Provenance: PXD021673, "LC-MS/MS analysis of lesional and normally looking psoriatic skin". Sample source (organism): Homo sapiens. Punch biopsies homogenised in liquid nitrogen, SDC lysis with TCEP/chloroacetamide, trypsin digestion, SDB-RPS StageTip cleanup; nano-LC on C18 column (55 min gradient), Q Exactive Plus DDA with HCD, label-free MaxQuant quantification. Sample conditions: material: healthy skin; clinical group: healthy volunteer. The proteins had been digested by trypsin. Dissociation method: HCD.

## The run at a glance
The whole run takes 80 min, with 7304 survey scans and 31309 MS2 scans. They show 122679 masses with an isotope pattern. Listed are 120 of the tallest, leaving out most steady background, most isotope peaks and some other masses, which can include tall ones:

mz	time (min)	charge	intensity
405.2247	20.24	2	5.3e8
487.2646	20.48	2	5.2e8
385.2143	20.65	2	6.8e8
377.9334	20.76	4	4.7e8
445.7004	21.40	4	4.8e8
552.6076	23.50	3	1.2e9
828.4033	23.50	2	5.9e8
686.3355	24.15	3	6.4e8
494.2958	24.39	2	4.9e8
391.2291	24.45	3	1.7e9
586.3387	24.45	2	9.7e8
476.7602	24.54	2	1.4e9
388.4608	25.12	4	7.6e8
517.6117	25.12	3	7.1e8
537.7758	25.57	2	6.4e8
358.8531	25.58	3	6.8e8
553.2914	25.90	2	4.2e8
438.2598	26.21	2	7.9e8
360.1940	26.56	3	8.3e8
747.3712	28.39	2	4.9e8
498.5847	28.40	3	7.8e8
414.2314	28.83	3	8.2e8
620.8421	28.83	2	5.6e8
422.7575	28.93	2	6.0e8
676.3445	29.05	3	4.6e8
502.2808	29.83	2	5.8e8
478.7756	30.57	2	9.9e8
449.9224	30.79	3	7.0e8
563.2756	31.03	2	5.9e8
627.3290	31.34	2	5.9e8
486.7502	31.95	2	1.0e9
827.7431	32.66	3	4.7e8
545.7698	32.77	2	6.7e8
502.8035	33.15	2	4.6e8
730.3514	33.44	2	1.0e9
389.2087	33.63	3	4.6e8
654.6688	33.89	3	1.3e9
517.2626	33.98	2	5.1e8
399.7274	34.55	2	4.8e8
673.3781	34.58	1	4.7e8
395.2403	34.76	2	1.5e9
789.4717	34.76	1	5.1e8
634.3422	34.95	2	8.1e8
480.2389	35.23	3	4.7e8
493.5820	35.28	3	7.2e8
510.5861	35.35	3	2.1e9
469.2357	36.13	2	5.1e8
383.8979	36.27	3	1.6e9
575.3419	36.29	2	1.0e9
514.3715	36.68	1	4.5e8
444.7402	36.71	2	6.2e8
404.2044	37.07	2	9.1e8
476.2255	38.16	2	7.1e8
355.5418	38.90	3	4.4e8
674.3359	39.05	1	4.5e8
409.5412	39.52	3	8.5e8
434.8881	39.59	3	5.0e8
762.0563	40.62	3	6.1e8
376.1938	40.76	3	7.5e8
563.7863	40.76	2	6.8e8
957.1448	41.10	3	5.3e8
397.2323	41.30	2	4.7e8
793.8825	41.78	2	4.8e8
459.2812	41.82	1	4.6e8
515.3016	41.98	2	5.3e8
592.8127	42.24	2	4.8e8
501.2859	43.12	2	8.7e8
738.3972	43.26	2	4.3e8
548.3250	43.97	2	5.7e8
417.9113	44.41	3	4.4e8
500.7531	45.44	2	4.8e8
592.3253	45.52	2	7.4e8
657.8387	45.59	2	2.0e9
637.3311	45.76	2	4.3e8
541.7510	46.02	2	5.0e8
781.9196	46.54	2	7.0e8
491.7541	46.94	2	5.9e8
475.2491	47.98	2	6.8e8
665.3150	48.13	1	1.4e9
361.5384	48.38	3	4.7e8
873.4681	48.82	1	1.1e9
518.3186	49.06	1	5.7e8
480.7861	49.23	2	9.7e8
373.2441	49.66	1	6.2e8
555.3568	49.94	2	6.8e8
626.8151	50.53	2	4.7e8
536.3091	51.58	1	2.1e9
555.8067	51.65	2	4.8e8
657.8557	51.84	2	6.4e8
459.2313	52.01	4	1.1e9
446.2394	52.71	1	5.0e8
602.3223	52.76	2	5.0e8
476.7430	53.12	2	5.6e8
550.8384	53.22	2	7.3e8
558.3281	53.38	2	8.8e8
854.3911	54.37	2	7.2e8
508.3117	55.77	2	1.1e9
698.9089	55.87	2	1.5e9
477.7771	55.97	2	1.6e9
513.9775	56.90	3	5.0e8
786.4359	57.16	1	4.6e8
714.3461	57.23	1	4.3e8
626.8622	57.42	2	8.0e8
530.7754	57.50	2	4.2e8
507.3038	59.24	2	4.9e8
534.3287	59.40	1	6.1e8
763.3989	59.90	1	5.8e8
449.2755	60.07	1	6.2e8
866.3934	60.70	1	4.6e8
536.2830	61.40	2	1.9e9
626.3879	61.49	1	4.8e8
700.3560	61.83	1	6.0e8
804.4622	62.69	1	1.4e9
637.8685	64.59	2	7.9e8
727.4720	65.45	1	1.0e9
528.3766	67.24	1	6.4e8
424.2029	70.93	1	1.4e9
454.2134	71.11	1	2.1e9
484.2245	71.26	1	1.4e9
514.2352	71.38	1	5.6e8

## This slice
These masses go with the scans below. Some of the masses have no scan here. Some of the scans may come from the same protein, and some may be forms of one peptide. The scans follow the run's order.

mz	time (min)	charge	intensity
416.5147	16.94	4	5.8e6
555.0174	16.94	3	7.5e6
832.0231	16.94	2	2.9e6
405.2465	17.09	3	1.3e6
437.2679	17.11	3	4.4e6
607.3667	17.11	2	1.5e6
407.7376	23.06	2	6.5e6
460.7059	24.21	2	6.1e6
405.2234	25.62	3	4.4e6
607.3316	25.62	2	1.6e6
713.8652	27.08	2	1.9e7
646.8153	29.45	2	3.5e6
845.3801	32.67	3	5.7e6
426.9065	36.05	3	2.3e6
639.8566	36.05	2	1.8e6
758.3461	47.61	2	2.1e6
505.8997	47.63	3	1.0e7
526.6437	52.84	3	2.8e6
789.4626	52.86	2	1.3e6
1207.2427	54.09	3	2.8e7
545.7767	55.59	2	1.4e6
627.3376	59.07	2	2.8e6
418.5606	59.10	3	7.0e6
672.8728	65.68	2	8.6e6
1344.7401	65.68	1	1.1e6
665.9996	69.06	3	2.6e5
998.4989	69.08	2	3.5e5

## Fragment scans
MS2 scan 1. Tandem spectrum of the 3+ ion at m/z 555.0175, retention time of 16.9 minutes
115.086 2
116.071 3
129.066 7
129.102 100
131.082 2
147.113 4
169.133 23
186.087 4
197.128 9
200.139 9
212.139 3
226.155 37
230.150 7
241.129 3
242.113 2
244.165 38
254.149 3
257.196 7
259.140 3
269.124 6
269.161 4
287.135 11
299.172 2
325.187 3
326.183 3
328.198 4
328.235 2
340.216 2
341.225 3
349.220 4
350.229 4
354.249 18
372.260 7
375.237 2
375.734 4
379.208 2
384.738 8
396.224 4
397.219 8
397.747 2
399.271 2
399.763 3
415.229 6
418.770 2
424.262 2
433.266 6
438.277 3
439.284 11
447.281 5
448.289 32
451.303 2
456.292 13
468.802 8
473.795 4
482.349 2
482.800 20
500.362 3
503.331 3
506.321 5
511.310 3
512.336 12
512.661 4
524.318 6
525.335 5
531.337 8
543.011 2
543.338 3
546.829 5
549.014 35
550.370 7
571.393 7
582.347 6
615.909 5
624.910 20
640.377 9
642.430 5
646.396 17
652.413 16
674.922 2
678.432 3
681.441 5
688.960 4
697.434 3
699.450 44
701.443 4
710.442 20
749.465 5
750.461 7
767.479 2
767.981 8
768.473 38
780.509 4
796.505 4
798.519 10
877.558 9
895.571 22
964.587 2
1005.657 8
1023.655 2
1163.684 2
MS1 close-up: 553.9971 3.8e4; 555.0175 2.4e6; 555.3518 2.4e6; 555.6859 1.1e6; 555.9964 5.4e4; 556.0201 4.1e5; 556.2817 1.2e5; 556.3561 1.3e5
Proposed sequence: AGGTKPKKPVGAAKKPK (confidence 0.99)
Protein: Histone H1.2 (H1-2, P16403)
Fragment ions: 129.066: b2, 129.102: y1-H2O, 147.113: y1, 169.133: int(PV-CO), 186.087: b3, 197.128: int(PV), 200.139: int(AK), 212.139: int(TK-H2O), 226.155: y2-H2O, 230.150: int(TK), 244.165: y2, 254.149: int(PVG), 257.196: int(KK), 259.140: a4, 269.124: b4-H2O, 287.135: b4, 299.172: int(VGAA), 325.187: int(PVGA), 328.198: int(GAAK), 328.235: int(AKK), 350.229: y7^2+, 354.249: y3-H2O, 372.260: y3, 375.734: b8-H2O^2+, 384.738: b8^2+, 396.224: int(PVGAA), 397.219: b5-H2O, 399.271: int(AAKK), 399.763: y8^2+, 415.229: b5, 424.262: b9-H2O^2+, 433.266: b9^2+, 448.289: y9^2+, 451.303: int(PKKP), 473.795: b10-H2O^2+, 482.800: b10^2+, 511.310: b11^2+, 512.336: y10^2+, 524.318: int(PVGAAK), 531.337: y16^3+, 546.829: b12^2+, 549.014: precursor-H2O^3+, 550.370: int(PKKPV), 571.393: y5, 582.347: b13^2+, 624.910: y12^2+, 640.377: b7, 642.430: y6, 646.396: b14^2+, 688.960: y13^2+, 699.450: y7, 701.443: b15-H2O^2+, 710.442: b15^2+, 750.461: b8-H2O, 768.473: b8, 796.505: y16^2+, 798.519: y8, 895.571: y9, 964.587: b10, 1163.684: b13

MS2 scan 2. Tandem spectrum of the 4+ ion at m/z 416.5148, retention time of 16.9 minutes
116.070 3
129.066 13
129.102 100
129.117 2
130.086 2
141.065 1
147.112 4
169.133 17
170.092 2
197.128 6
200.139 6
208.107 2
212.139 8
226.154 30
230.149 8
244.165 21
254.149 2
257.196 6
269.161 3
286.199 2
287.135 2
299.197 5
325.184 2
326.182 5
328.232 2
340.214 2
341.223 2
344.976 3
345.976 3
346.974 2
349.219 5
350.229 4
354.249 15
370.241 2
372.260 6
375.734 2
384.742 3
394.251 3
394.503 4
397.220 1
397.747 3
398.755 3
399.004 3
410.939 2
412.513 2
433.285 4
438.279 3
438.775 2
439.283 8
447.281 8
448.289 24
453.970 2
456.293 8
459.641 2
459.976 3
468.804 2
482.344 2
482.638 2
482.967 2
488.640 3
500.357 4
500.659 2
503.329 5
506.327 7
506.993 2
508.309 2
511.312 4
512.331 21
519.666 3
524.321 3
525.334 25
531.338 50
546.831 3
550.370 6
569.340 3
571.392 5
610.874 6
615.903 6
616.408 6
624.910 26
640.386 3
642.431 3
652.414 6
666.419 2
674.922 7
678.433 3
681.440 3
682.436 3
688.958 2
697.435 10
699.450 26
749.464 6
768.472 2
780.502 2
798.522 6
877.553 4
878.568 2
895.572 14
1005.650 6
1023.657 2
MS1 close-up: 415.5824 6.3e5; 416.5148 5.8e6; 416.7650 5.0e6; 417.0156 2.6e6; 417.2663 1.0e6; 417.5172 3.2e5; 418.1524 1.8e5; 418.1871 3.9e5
Same neutral mass as scan 1, at another charge and at about the same time. The peaks in common include that scan's y7^2+, y8, y9, y9^2+, y10^2+, y12^2+, y13^2+ and y16^3+.
Proposed sequence: AGGTKPKKPVGAAKKPK (confidence 0.99)
Protein: Histone H1.2 (H1-2, P16403)
Fragment ions: 129.066: b2, 129.102: y1-H2O, 130.086: y1-NH3, 147.112: y1, 226.154: y2-H2O, 244.165: y2, 254.149: int(PVG), 286.199: y5^2+, 287.135: b4, 299.197: y9^3+, 325.184: int(PVGA), 328.232: int(AKK), 350.229: y7^2+, 354.249: y3-H2O, 372.260: y3, 375.734: b8-H2O^2+, 384.742: b8^2+, 397.220: b5-H2O, 398.755: y16^4+, 399.004: y16^4+ M+1, 448.289: y9^2+, 459.641: y13^3+, 459.976: y13^3+ M+1, 482.344: y4-H2O, 500.357: y4, 511.312: b11^2+, 512.331: y10^2+, 524.321: int(PVGAAK), 531.338: y16^3+, 546.831: b12^2+, 550.370: int(PKKPV), 571.392: y5, 624.910: y12^2+, 642.431: y6, 688.958: y13^2+, 699.450: y7, 768.472: b8, 798.522: y8, 895.572: y9, 1023.657: y10

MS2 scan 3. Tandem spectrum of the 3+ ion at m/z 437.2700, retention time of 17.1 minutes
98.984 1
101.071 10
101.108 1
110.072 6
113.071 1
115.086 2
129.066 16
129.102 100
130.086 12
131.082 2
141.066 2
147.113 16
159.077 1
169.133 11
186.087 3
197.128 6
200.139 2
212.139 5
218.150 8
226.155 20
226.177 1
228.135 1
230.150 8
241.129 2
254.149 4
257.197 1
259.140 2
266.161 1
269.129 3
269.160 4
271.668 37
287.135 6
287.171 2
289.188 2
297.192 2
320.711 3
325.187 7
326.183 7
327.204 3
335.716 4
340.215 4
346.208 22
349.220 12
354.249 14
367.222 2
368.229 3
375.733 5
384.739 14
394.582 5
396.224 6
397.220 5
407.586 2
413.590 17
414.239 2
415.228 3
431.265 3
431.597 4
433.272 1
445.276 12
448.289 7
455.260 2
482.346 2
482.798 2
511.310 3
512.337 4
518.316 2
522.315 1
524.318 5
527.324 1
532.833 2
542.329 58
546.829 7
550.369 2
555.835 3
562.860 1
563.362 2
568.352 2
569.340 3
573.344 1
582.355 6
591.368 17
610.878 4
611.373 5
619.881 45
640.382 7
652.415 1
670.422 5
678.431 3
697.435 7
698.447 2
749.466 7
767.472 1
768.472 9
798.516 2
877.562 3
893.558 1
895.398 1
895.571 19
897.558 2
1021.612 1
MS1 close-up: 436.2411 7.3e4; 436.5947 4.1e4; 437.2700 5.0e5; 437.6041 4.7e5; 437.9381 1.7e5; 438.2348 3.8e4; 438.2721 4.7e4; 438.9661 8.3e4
Compared with scan 2, this peptide measures about 353.24 Da lighter. Recurring here: that scan's b2, b4, b8, b8^2+, b11^2+, b12^2+ and y1. Shifted by that mass: scan 2's y5 to 218.150 (y2 here), y6 to 289.188 (y3 here), y7 to 346.208 (y4 here), y8 to 445.276 (y5 here), y9 to 542.329 (y6 here).
Proposed sequence: AGGTKPKKPVGAAK (confidence 0.99)
Protein: Histone H1.2 (H1-2, P16403)
Fragment ions: 101.071: a2, 101.108: imm K, 129.066: b2, 129.102: y1-H2O, 130.086: y1-NH3, 131.082: int(GT-CO), 141.066: int(GT-H2O), 147.113: y1, 159.077: int(GT), 169.133: int(PV-CO), 186.087: b3, 197.128: int(PV), 200.139: y2-H2O, 212.139: int(TK-H2O), 218.150: y2, 226.155: int(KP), 228.135: int(VGA), 230.150: int(TK), 254.149: int(PVG), 257.197: int(KK), 259.140: a4, 269.160: int(GTK-H2O), 271.668: y6^2+, 287.135: b4, 287.171: int(GTK), 289.188: y3, 325.187: int(PVGA), 327.204: y7-NH3^2+, 335.716: y7^2+, 346.208: y4, 354.249: int(KPK), 375.733: b8-H2O^2+, 384.739: b8^2+, 394.582: y12^3+, 396.224: int(PVGAA), 397.220: b5-H2O, 413.590: y13^3+, 415.228: b5, 431.265: precursor-H2O^3+, 431.597: precursor-NH3^3+, 445.276: y5, 448.289: y9^2+, 482.346: int(KPKK), 482.798: b10^2+, 511.310: b11^2+, 512.337: y10^2+, 542.329: y6, 546.829: b12^2+, 550.369: int(PKKPV), 562.860: y11^2+, 563.362: y11^2+ M+1, 573.344: b13-H2O^2+, 591.368: y12^2+, 610.878: y13-H2O^2+, 611.373: y13-NH3^2+, 619.881: y13^2+, 640.382: b7, 670.422: y7, 768.472: b8, 798.516: y8, 895.571: y9, 1021.612: b11

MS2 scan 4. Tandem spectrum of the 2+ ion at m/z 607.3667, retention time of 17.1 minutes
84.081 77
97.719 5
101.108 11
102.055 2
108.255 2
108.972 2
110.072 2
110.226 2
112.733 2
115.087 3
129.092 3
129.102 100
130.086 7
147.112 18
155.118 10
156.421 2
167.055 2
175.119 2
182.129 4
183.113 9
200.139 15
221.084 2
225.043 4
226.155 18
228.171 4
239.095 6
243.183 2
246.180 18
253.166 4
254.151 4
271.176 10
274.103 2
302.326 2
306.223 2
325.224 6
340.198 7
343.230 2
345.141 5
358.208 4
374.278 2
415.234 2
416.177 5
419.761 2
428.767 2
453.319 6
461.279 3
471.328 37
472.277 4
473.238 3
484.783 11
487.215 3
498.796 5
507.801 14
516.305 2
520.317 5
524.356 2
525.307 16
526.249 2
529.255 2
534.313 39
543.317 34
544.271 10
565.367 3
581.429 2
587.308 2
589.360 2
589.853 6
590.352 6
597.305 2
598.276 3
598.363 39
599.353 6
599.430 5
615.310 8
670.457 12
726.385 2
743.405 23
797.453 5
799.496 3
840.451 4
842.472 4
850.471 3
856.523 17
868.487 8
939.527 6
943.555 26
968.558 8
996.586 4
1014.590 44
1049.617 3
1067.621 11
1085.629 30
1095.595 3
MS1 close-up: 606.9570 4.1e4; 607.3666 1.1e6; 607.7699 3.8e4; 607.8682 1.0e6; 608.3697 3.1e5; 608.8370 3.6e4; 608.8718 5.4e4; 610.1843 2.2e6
Proposed sequence: KAASGEAKPKVK (confidence 0.99)
Protein: Histone H1.2 (H1-2, P16403)
Fragment ions: 84.081: imm K-NH3, 101.108: a1, 102.055: imm E, 129.102: y1-H2O, 130.086: y1-NH3, 147.112: y1, 182.129: b2-H2O, 183.113: b2-NH3, 200.139: b2, 226.155: int(KP), 228.171: y2-H2O, 243.183: a3, 246.180: y2, 253.166: b3-H2O, 254.151: b3-NH3, 271.176: b3, 274.103: int(SGE), 325.224: int(PKV), 340.198: b4-H2O, 345.141: int(ASGE), 358.208: b4, 374.278: y3, 415.234: b5, 419.761: y8-H2O^2+, 428.767: y8^2+, 453.319: y4-H2O, 471.328: y4, 472.277: y9^2+, 484.783: b10^2+, 498.796: y10-H2O^2+, 507.801: y10^2+, 525.307: b11-H2O^2+, 534.313: b11^2+, 543.317: y11^2+, 544.271: b6, 597.305: b7-H2O, 598.276: b7-NH3, 598.363: precursor-H2O^2+, 599.430: y5, 615.310: b7, 670.457: y6, 726.385: b8-NH3, 743.405: b8, 799.496: y7, 840.451: b9, 856.523: y8, 943.555: y9, 968.558: b10, 996.586: y10-H2O, 1014.590: y10, 1049.617: b11-H2O, 1067.621: b11, 1085.629: y11

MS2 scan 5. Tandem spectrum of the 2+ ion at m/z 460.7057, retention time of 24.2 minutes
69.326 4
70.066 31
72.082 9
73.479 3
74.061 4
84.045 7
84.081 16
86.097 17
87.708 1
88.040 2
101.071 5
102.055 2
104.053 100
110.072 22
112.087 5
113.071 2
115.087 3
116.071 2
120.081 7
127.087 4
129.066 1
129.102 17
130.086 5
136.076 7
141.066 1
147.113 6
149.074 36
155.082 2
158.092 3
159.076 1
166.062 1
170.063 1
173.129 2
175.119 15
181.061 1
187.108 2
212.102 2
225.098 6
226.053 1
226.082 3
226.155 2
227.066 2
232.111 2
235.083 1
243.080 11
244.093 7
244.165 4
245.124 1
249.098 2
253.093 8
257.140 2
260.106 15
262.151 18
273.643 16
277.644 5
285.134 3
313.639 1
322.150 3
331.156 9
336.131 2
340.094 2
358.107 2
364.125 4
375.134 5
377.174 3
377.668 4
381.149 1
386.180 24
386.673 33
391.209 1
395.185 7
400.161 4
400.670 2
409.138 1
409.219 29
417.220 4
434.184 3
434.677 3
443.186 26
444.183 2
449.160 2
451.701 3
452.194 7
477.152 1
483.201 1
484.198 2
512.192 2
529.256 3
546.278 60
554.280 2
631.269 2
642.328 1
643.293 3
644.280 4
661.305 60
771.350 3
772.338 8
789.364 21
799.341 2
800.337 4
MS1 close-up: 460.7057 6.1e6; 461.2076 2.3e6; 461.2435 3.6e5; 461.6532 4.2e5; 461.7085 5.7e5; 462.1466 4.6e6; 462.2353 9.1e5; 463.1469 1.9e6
Proposed sequence: MQDHFSR (confidence 0.99)
Protein: Clusterin (CLU, P10909)
Fragment ions: 84.045: imm Q-NH3, 88.040: imm D, 101.071: imm Q, 104.053: imm M, 110.072: imm H, 112.087: imm R-NH3, 120.081: imm F, 158.092: y1-NH3, 175.119: y1, 225.098: int(DH-CO), 232.111: a2, 243.080: b2-NH3, 244.093: int(QD), 245.124: y2-NH3, 253.093: int(DH), 257.140: int(HF-CO), 260.106: b2, 262.151: y2, 273.643: y4^2+, 285.134: int(HF), 322.150: y5-H2O^2+, 331.156: y5^2+, 358.107: b3-NH3, 375.134: b3, 381.149: int(QDH), 386.180: y6-H2O^2+, 386.673: y6-NH3^2+, 391.209: y3-H2O, 395.185: y6^2+, 400.161: int(DHF), 409.219: y3, 451.701: precursor-H2O^2+, 452.194: precursor-NH3^2+, 484.198: a4, 512.192: b4, 529.256: y4-NH3, 546.278: y4, 643.293: y5-H2O, 644.280: y5-NH3, 661.305: y5, 771.350: y6-H2O, 772.338: y6-NH3, 789.364: y6

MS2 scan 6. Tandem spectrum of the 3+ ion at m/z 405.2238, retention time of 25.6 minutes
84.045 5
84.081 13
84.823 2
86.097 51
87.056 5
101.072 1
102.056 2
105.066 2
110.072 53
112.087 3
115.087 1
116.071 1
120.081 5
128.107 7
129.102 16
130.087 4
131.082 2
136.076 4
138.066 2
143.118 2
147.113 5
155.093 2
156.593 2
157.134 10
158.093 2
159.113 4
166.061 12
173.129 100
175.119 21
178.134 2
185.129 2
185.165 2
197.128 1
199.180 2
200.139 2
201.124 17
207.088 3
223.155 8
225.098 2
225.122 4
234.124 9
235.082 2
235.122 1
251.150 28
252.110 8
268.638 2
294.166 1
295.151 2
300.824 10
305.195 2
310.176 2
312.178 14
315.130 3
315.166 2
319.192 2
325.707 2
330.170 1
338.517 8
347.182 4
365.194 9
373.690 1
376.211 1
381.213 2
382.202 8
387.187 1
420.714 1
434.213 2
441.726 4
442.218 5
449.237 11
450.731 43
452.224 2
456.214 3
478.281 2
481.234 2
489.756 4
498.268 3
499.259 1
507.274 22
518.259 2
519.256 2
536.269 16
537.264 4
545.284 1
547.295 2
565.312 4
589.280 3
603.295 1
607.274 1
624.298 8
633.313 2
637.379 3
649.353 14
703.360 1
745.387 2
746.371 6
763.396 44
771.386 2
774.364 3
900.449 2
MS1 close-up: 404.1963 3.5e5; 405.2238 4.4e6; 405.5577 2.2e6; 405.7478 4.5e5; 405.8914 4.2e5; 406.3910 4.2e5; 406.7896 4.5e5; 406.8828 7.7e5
Proposed sequence: SILHNLSHHR (confidence 0.99)
Protein: Junction plakoglobin (JUP, P14923)
Fragment ions: 86.097: imm L/I, 87.056: imm N, 110.072: imm H, 112.087: imm R-NH3, 156.593: y2^2+, 158.093: y1-NH3, 173.129: a2, 175.119: y1, 201.124: b2, 207.088: int(SH-H2O), 223.155: int(LH-CO), 225.098: int(SH), 225.122: y3^2+, 251.150: int(LH), 252.110: int(HN), 268.638: y4^2+, 294.166: y2-H2O, 295.151: y2-NH3, 300.824: y7^3+, 312.178: y2, 315.166: int(NLS), 338.517: y8^3+, 365.194: int(LHN), 373.690: y6-NH3^2+, 376.211: y9^3+, 382.202: y6^2+, 441.726: y7-H2O^2+, 442.218: y7-NH3^2+, 449.237: y3, 450.731: y7^2+, 452.224: int(HNLS), 478.281: int(ILHN), 498.268: y8-H2O^2+, 507.274: y8^2+, 518.259: y4-H2O, 536.269: y4, 547.295: b5-H2O, 565.312: b5, 649.353: y5, 745.387: y6-H2O, 746.371: y6-NH3, 763.396: y6, 900.449: y7

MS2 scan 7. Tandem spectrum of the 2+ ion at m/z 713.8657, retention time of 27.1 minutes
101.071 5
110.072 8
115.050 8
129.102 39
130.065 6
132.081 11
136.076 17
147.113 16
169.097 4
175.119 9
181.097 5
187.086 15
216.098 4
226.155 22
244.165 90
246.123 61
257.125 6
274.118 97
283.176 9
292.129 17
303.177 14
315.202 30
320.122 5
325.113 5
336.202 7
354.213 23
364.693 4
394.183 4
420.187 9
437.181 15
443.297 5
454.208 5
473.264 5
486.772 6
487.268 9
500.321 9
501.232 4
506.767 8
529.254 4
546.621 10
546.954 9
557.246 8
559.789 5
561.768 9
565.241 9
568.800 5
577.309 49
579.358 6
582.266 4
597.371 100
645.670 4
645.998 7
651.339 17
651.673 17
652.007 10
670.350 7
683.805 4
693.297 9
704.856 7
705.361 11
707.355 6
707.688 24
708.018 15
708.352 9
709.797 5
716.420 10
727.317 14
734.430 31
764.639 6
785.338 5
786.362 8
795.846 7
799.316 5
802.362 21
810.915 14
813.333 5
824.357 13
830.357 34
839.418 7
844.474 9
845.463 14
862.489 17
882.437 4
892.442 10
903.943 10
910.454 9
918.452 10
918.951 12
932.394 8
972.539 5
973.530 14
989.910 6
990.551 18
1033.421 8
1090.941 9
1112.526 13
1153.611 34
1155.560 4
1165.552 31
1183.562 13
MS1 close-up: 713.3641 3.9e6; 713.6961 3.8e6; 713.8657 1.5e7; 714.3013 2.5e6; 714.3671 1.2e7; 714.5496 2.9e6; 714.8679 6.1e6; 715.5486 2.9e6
Proposed sequence: unassigned

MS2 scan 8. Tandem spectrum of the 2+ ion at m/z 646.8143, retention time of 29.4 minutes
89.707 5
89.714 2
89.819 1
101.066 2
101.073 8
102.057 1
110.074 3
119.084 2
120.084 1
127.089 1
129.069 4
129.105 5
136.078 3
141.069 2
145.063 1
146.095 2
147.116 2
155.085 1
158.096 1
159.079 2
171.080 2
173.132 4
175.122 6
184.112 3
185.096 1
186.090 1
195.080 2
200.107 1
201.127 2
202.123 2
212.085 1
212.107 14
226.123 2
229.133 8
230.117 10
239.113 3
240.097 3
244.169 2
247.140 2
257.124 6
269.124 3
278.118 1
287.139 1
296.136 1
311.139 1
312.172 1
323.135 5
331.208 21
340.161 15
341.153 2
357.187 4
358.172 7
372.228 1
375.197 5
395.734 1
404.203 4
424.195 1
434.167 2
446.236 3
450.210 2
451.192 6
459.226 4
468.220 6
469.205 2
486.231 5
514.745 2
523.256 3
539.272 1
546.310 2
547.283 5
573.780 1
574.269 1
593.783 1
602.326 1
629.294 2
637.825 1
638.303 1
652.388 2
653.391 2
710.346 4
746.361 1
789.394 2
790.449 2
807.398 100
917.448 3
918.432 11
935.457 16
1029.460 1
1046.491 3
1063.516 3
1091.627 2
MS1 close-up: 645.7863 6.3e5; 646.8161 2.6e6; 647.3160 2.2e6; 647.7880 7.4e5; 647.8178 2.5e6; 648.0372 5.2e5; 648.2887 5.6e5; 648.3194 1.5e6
Proposed sequence: AGTQQPYTDGVR (confidence 0.99)
Protein: Junction plakoglobin (JUP, P14923)
Fragment ions: 257.124: int(QQ), 331.208: y3, 340.161: b4-H2O, 358.172: b4, 404.203: y7^2+, 446.236: y4, 459.226: y8-H2O^2+, 468.220: b5-H2O, 469.205: b5-NH3, 486.231: b5, 523.256: y9-H2O^2+, 547.283: y5, 573.780: y10-H2O^2+, 574.269: y10-NH3^2+, 638.303: precursor-NH3^2+, 710.346: y6, 789.394: y7-H2O, 807.398: y7, 917.448: y8-H2O, 918.432: y8-NH3, 935.457: y8, 1046.491: y9-NH3, 1063.516: y9

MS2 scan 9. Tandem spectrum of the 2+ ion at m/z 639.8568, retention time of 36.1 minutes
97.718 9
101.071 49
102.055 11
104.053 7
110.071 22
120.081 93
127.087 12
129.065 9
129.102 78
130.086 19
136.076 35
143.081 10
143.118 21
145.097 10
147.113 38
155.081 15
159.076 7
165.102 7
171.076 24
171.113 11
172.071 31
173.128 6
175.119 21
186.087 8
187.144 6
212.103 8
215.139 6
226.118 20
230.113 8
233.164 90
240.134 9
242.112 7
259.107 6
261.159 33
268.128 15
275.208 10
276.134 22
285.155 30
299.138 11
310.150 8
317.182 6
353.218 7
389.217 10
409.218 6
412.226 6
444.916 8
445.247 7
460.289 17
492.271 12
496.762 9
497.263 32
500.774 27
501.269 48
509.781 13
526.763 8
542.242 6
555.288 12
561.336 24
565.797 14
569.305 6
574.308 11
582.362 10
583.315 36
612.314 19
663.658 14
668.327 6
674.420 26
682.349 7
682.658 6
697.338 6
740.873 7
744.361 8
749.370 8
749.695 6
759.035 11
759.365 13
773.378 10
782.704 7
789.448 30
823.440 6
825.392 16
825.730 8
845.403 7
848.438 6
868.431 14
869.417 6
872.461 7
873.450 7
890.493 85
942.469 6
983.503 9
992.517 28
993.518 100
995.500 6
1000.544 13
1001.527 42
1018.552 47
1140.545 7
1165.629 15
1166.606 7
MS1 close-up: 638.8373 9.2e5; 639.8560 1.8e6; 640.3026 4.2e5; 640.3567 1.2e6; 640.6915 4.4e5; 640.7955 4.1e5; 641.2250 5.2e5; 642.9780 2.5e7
Proposed sequence: IFQTDLTGQKK (confidence 0.99)
Protein: Complement C1s subcomponent (C1S, P09871)
Fragment ions: 101.071: imm Q, 120.081: imm F, 129.102: y1-H2O, 130.086: y1-NH3, 147.113: y1, 159.076: int(TG), 186.087: int(GQ), 187.144: int(LT-CO), 212.103: int(QT-H2O), 215.139: int(LT), 230.113: int(QT), 233.164: a2, 261.159: b2, 275.208: y2, 276.134: int(FQ), 389.217: b3, 460.289: y4, 500.774: y9-H2O^2+, 501.269: y9-NH3^2+, 509.781: y9^2+, 561.336: y5, 574.308: y10-H2O^2+, 583.315: y10^2+, 674.420: y6, 789.448: y7, 890.493: y8, 1000.544: y9-H2O, 1001.527: y9-NH3, 1018.552: y9, 1165.629: y10

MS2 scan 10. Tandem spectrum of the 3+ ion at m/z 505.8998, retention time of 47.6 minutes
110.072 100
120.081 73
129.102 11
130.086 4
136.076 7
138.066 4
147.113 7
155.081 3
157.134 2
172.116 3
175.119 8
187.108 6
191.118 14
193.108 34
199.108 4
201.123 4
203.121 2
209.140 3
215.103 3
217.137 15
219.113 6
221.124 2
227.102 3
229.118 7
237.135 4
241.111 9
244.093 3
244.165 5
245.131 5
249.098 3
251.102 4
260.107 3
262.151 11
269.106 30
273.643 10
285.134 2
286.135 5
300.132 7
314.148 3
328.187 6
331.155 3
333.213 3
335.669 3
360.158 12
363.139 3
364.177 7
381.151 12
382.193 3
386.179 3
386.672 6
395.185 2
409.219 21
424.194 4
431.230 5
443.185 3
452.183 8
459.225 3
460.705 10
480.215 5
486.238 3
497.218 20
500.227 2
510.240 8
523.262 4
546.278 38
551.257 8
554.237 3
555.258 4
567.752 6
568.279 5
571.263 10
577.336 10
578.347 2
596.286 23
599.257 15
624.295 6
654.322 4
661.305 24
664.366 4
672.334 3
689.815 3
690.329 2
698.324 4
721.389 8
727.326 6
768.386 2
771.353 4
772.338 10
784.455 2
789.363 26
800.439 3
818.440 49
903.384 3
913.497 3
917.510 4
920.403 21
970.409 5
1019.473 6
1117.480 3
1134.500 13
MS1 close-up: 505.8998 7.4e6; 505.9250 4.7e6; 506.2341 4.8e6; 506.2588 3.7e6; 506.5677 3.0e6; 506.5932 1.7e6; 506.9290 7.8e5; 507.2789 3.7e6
Relative to scan 5, this peptide measures about 595.28 Da heavier. Shared peaks include that scan's y2, y3, y4, y4^2+, y5, y5^2+, y6 and y6^2+. Shifted by that mass: scan 5's b3 to 970.409 (b8 here).
Proposed sequence: HMLDVMQDHFSR (confidence 0.99)
Protein: Clusterin (CLU, P10909)
Fragment ions: 110.072: imm H, 120.081: imm F, 175.119: y1, 187.108: int(DV-CO), 201.123: int(LD-CO), 215.103: int(DV), 217.137: int(ML-CO), 229.118: int(LD), 241.111: a2, 244.093: int(QD), 245.131: int(ML), 260.107: int(MQ), 262.151: y2, 269.106: b2, 273.643: y4^2+, 285.134: int(HF), 328.187: int(LDV), 331.155: y5^2+, 360.158: int(MLD), 364.177: b3-H2O, 381.151: int(QDH), 382.193: b3, 386.179: y6-H2O^2+, 386.672: y6-NH3^2+, 395.185: y6^2+, 409.219: y3, 459.225: int(MLDV), 460.705: y7^2+, 497.218: b4, 500.227: precursor-NH3^3+, 510.240: y8^2+, 546.278: y4, 554.237: b9^2+, 567.752: y9^2+, 596.286: b5, 624.295: y10^2+, 661.305: y5, 689.815: y11^2+, 727.326: b6, 771.353: y6-H2O, 772.338: y6-NH3, 789.363: y6, 903.384: y7-NH3, 920.403: y7, 970.409: b8, 1019.473: y8, 1117.480: y9-NH3, 1134.500: y9

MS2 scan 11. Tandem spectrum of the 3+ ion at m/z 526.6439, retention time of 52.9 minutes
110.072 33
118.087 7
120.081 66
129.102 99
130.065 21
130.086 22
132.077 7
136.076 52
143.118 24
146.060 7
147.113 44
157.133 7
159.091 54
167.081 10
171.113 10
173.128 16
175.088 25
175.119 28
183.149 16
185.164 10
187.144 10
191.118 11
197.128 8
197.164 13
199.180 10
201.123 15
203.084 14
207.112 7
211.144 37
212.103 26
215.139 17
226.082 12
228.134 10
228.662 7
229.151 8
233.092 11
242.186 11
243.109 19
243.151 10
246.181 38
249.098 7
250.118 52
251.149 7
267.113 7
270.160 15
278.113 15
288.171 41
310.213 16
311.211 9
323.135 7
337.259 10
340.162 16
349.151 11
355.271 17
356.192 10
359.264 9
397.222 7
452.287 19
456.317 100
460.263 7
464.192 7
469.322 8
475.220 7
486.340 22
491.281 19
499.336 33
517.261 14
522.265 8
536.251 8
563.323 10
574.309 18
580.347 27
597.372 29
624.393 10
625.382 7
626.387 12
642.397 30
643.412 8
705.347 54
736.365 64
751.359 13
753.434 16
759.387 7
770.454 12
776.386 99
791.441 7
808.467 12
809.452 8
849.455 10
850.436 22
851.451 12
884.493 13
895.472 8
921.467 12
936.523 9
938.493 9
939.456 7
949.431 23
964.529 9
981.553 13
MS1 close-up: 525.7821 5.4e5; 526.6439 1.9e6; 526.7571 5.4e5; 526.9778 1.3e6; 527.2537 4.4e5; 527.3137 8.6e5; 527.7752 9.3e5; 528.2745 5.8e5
Proposed sequence: KLLNQPNQWPLVK (confidence 0.99)
Protein: Junction plakoglobin (JUP, P14923)
Fragment ions: 129.102: y1-H2O, 130.086: y1-NH3, 147.113: y1, 159.091: imm W, 228.662: y4^2+, 229.151: y2-NH3, 242.186: b2, 246.181: y2, 310.213: int(PLV), 337.259: b3-H2O, 340.162: int(NQP), 355.271: b3, 356.192: int(LNQ), 359.264: y3, 397.222: int(WPL), 452.287: b4-NH3, 456.317: y4, 491.281: y8^2+, 580.347: b5-NH3, 597.372: b5, 642.397: y5, 753.434: y6-NH3, 770.454: y6, 791.441: b7-NH3, 808.467: b7, 884.493: y7, 936.523: b8, 964.529: y8-NH3, 981.553: y8

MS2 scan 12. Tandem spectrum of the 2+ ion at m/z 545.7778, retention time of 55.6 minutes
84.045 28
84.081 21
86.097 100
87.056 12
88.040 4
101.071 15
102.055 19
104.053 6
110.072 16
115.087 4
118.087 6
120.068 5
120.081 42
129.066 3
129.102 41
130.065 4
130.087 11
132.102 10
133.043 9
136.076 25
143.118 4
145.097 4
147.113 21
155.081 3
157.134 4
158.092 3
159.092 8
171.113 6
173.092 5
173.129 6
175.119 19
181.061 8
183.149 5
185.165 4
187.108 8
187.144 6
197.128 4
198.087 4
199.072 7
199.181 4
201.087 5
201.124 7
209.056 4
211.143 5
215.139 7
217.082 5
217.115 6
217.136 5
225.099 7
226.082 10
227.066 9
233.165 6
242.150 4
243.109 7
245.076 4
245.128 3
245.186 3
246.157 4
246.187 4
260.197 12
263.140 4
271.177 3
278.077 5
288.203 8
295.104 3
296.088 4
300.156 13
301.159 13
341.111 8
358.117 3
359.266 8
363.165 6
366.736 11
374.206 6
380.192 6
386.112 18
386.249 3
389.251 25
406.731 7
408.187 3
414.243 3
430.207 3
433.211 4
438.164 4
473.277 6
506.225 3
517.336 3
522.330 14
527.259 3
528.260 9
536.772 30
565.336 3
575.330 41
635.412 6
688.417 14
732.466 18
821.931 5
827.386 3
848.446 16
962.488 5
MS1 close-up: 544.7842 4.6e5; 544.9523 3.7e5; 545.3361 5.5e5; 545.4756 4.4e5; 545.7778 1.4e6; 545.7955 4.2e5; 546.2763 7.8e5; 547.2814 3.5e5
Proposed sequence: QNC[+57.0215]LWTLR (confidence 0.99)
Protein: Junction plakoglobin (JUP, P14923) (or a close relative)
Fragment ions: 84.045: imm Q-NH3, 86.097: imm L/I, 87.056: imm N, 101.071: a1, 133.043: imm C(cam), 158.092: y1-NH3, 159.092: imm W, 175.119: y1, 225.099: b2-H2O, 226.082: b2-NH3, 243.109: b2, 271.177: y2-NH3, 288.203: y2, 386.112: b3-NH3, 389.251: y3, 536.772: precursor-H2O^2+, 575.330: y4, 688.417: y5, 848.446: y6, 962.488: y7

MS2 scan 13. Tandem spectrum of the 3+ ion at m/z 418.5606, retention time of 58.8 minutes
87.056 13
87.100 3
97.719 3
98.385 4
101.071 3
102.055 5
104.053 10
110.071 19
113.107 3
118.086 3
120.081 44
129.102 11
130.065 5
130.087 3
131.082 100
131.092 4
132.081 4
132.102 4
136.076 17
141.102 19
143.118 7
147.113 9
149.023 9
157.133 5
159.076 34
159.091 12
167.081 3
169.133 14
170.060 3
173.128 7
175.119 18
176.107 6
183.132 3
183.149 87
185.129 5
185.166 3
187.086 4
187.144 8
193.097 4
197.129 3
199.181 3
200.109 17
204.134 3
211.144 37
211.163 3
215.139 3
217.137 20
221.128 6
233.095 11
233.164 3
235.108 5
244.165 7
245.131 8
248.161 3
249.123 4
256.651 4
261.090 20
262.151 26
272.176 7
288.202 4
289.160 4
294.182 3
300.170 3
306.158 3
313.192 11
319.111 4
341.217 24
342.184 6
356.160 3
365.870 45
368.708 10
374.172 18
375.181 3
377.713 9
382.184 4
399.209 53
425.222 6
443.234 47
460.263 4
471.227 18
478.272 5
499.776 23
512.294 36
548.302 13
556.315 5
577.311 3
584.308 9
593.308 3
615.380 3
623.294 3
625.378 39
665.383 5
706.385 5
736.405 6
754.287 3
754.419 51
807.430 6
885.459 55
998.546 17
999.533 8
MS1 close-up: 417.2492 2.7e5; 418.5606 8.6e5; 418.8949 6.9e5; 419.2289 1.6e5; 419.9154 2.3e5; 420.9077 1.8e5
Proposed sequence: SAPLMELLHSR (confidence 0.99)
Protein: Junction plakoglobin (JUP, P14923)
Fragment ions: 102.055: imm E, 104.053: imm M, 110.071: imm H, 131.082: a2, 159.076: b2, 175.119: y1, 183.149: int(PL-CO), 200.109: y3^2+, 211.144: int(PL), 217.137: int(LM-CO), 233.095: int(ME-CO), 245.131: int(LM), 256.651: y4^2+, 261.090: int(ME), 262.151: y2, 313.192: y5^2+, 342.184: int(PLM), 365.870: y9^3+, 368.708: y6-H2O^2+, 374.172: int(LME), 377.713: y6^2+, 382.184: y3-NH3, 399.209: y3, 443.234: y7^2+, 471.227: int(PLME), 499.776: y8^2+, 512.294: y4, 548.302: y9^2+, 584.308: int(PLMEL), 625.378: y5, 736.405: y6-H2O, 754.419: y6, 885.459: y7, 998.546: y8

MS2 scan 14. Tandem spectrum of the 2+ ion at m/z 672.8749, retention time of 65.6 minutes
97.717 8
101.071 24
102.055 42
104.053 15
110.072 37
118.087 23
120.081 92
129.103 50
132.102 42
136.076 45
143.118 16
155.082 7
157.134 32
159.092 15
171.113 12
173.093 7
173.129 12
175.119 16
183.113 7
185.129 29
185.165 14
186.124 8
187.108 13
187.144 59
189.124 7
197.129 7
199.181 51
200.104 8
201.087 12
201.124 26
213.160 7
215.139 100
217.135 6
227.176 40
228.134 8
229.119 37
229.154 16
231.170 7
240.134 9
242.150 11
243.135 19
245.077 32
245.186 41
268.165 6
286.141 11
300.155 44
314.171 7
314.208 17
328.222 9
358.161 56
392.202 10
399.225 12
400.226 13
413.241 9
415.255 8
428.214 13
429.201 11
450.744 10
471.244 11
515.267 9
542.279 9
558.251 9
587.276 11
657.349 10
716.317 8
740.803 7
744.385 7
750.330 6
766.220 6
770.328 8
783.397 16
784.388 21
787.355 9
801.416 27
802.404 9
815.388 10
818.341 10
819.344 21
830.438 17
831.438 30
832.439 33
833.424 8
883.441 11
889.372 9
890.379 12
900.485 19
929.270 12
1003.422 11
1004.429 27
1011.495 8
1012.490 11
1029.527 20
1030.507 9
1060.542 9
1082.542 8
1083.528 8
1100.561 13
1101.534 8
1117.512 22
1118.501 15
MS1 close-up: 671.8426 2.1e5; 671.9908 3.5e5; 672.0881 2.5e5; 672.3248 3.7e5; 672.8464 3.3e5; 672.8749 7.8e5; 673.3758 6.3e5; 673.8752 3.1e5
Proposed sequence: TLVTQNSGVEALI (confidence 0.99)
Protein: Junction plakoglobin (JUP, P14923)
Fragment ions: 101.071: imm Q, 102.055: imm E, 132.102: y1, 187.144: a2, 197.129: b2-H2O, 215.139: b2, 227.176: y2-H2O, 245.186: y2, 286.141: int(GVE), 300.155: int(VEA), 314.171: int(EAL), 314.208: b3, 413.241: int(VEAL), 415.255: b4, 657.349: b6, 744.385: b7, 783.397: b8-H2O, 784.388: b8-NH3, 801.416: b8, 883.441: b9-NH3, 900.485: b9, 1012.490: b10-NH3, 1029.527: b10, 1082.542: b11-H2O, 1083.528: b11-NH3, 1100.561: b11

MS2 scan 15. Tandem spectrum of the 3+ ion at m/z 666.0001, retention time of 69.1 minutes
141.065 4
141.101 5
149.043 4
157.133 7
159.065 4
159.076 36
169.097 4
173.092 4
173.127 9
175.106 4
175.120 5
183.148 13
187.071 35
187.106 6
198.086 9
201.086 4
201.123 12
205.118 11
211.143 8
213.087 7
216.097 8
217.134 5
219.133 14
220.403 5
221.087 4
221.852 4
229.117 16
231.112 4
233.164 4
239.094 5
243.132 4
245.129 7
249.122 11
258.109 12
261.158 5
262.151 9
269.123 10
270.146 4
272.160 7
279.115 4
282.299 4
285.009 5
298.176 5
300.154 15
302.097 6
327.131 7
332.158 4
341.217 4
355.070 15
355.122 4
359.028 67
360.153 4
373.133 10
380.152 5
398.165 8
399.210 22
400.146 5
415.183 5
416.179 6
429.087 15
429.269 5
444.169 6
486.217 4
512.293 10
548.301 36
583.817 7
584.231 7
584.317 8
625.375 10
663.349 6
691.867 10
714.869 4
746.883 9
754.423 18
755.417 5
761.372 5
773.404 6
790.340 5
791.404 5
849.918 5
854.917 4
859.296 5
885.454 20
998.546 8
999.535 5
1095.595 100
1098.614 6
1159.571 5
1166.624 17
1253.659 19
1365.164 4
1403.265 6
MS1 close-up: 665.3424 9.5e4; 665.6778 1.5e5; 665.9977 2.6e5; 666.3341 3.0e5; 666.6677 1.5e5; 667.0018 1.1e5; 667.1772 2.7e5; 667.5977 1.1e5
Against scan 13, this peptide measures about 742.32 Da heavier. The peaks in common include scan 13's y2, y3, y4, y5, y6, y7, y8 and y9^2+.
Proposed sequence: DAIDAEGASAPLMELLHSR (confidence 0.99)
Protein: Junction plakoglobin (JUP, P14923)
Fragment ions: 141.101: int(AP-CO), 159.076: a2, 169.097: int(AP), 173.092: int(AE-CO), 175.120: y1, 183.148: int(PL-CO), 187.071: b2, 198.086: int(GAS-H2O), 201.086: int(AE), 201.123: int(ID-CO), 211.143: int(PL), 216.097: int(GAS), 229.117: int(ID), 243.132: int(EL), 245.129: y2-NH3, 258.109: int(AEG), 262.151: y2, 272.160: a3, 300.154: b3, 373.133: int(DAEG), 399.210: y3, 415.183: b4, 486.217: b5, 512.293: y4, 548.301: y9^2+, 583.817: y10^2+, 584.317: y10^2+ M+1, 625.375: y5, 746.883: y14-H2O^2+, 754.423: y6, 791.404: y15^2+, 885.454: y7, 998.546: y8, 1095.595: y9, 1166.624: y10, 1253.659: y11

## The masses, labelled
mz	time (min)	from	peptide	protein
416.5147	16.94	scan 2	AGGTKPKKPVGAAKKPK	H1-2
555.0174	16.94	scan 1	AGGTKPKKPVGAAKKPK	H1-2
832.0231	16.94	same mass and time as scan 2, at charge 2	AGGTKPKKPVGAAKKPK	H1-2
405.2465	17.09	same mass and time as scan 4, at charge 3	KAASGEAKPKVK	H1-2
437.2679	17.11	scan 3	AGGTKPKKPVGAAK	H1-2
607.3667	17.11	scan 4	KAASGEAKPKVK	H1-2
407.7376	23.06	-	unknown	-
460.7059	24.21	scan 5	MQDHFSR	CLU
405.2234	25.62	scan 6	SILHNLSHHR	JUP
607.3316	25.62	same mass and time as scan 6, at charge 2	SILHNLSHHR	JUP
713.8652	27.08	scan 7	unknown	-
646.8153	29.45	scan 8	AGTQQPYTDGVR	JUP
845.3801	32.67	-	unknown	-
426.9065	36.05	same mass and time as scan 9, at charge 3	IFQTDLTGQKK	C1S
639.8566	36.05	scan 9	IFQTDLTGQKK	C1S
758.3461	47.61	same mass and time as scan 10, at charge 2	HMLDVMQDHFSR	CLU
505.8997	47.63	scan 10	HMLDVMQDHFSR	CLU
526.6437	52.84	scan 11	KLLNQPNQWPLVK	JUP
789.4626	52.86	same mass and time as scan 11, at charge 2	KLLNQPNQWPLVK	JUP
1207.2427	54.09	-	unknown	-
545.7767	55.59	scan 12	QNC[+57.0215]LWTLR	JUP (or a close relative)
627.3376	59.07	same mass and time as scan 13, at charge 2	SAPLMELLHSR	JUP
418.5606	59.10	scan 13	SAPLMELLHSR	JUP
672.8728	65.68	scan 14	TLVTQNSGVEALI	JUP
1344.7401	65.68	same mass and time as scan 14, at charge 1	TLVTQNSGVEALI	JUP
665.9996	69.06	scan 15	DAIDAEGASAPLMELLHSR	JUP
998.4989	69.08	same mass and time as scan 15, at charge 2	DAIDAEGASAPLMELLHSR	JUP

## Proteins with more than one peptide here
- Scans 1, 2, 3 and 4: 3 peptides of Histone H1.2 (H1-2, P16403). These scans cover residues 110-121 and 123-139 of its 213 residues.
- Scans 5 and 10: 2 peptides of Clusterin (CLU, P10909). These scans cover residues 171-182 of its 449 residues.
- Scans 6, 8, 11, 12, 13, 14 and 15: 7 peptides of Junction plakoglobin (JUP, P14923). These scans cover residues 207-216, 370-377, 427-439, 487-499, 544-555 and 619-637 of its 745 residues. 1 of the peptides could also come from a close relative.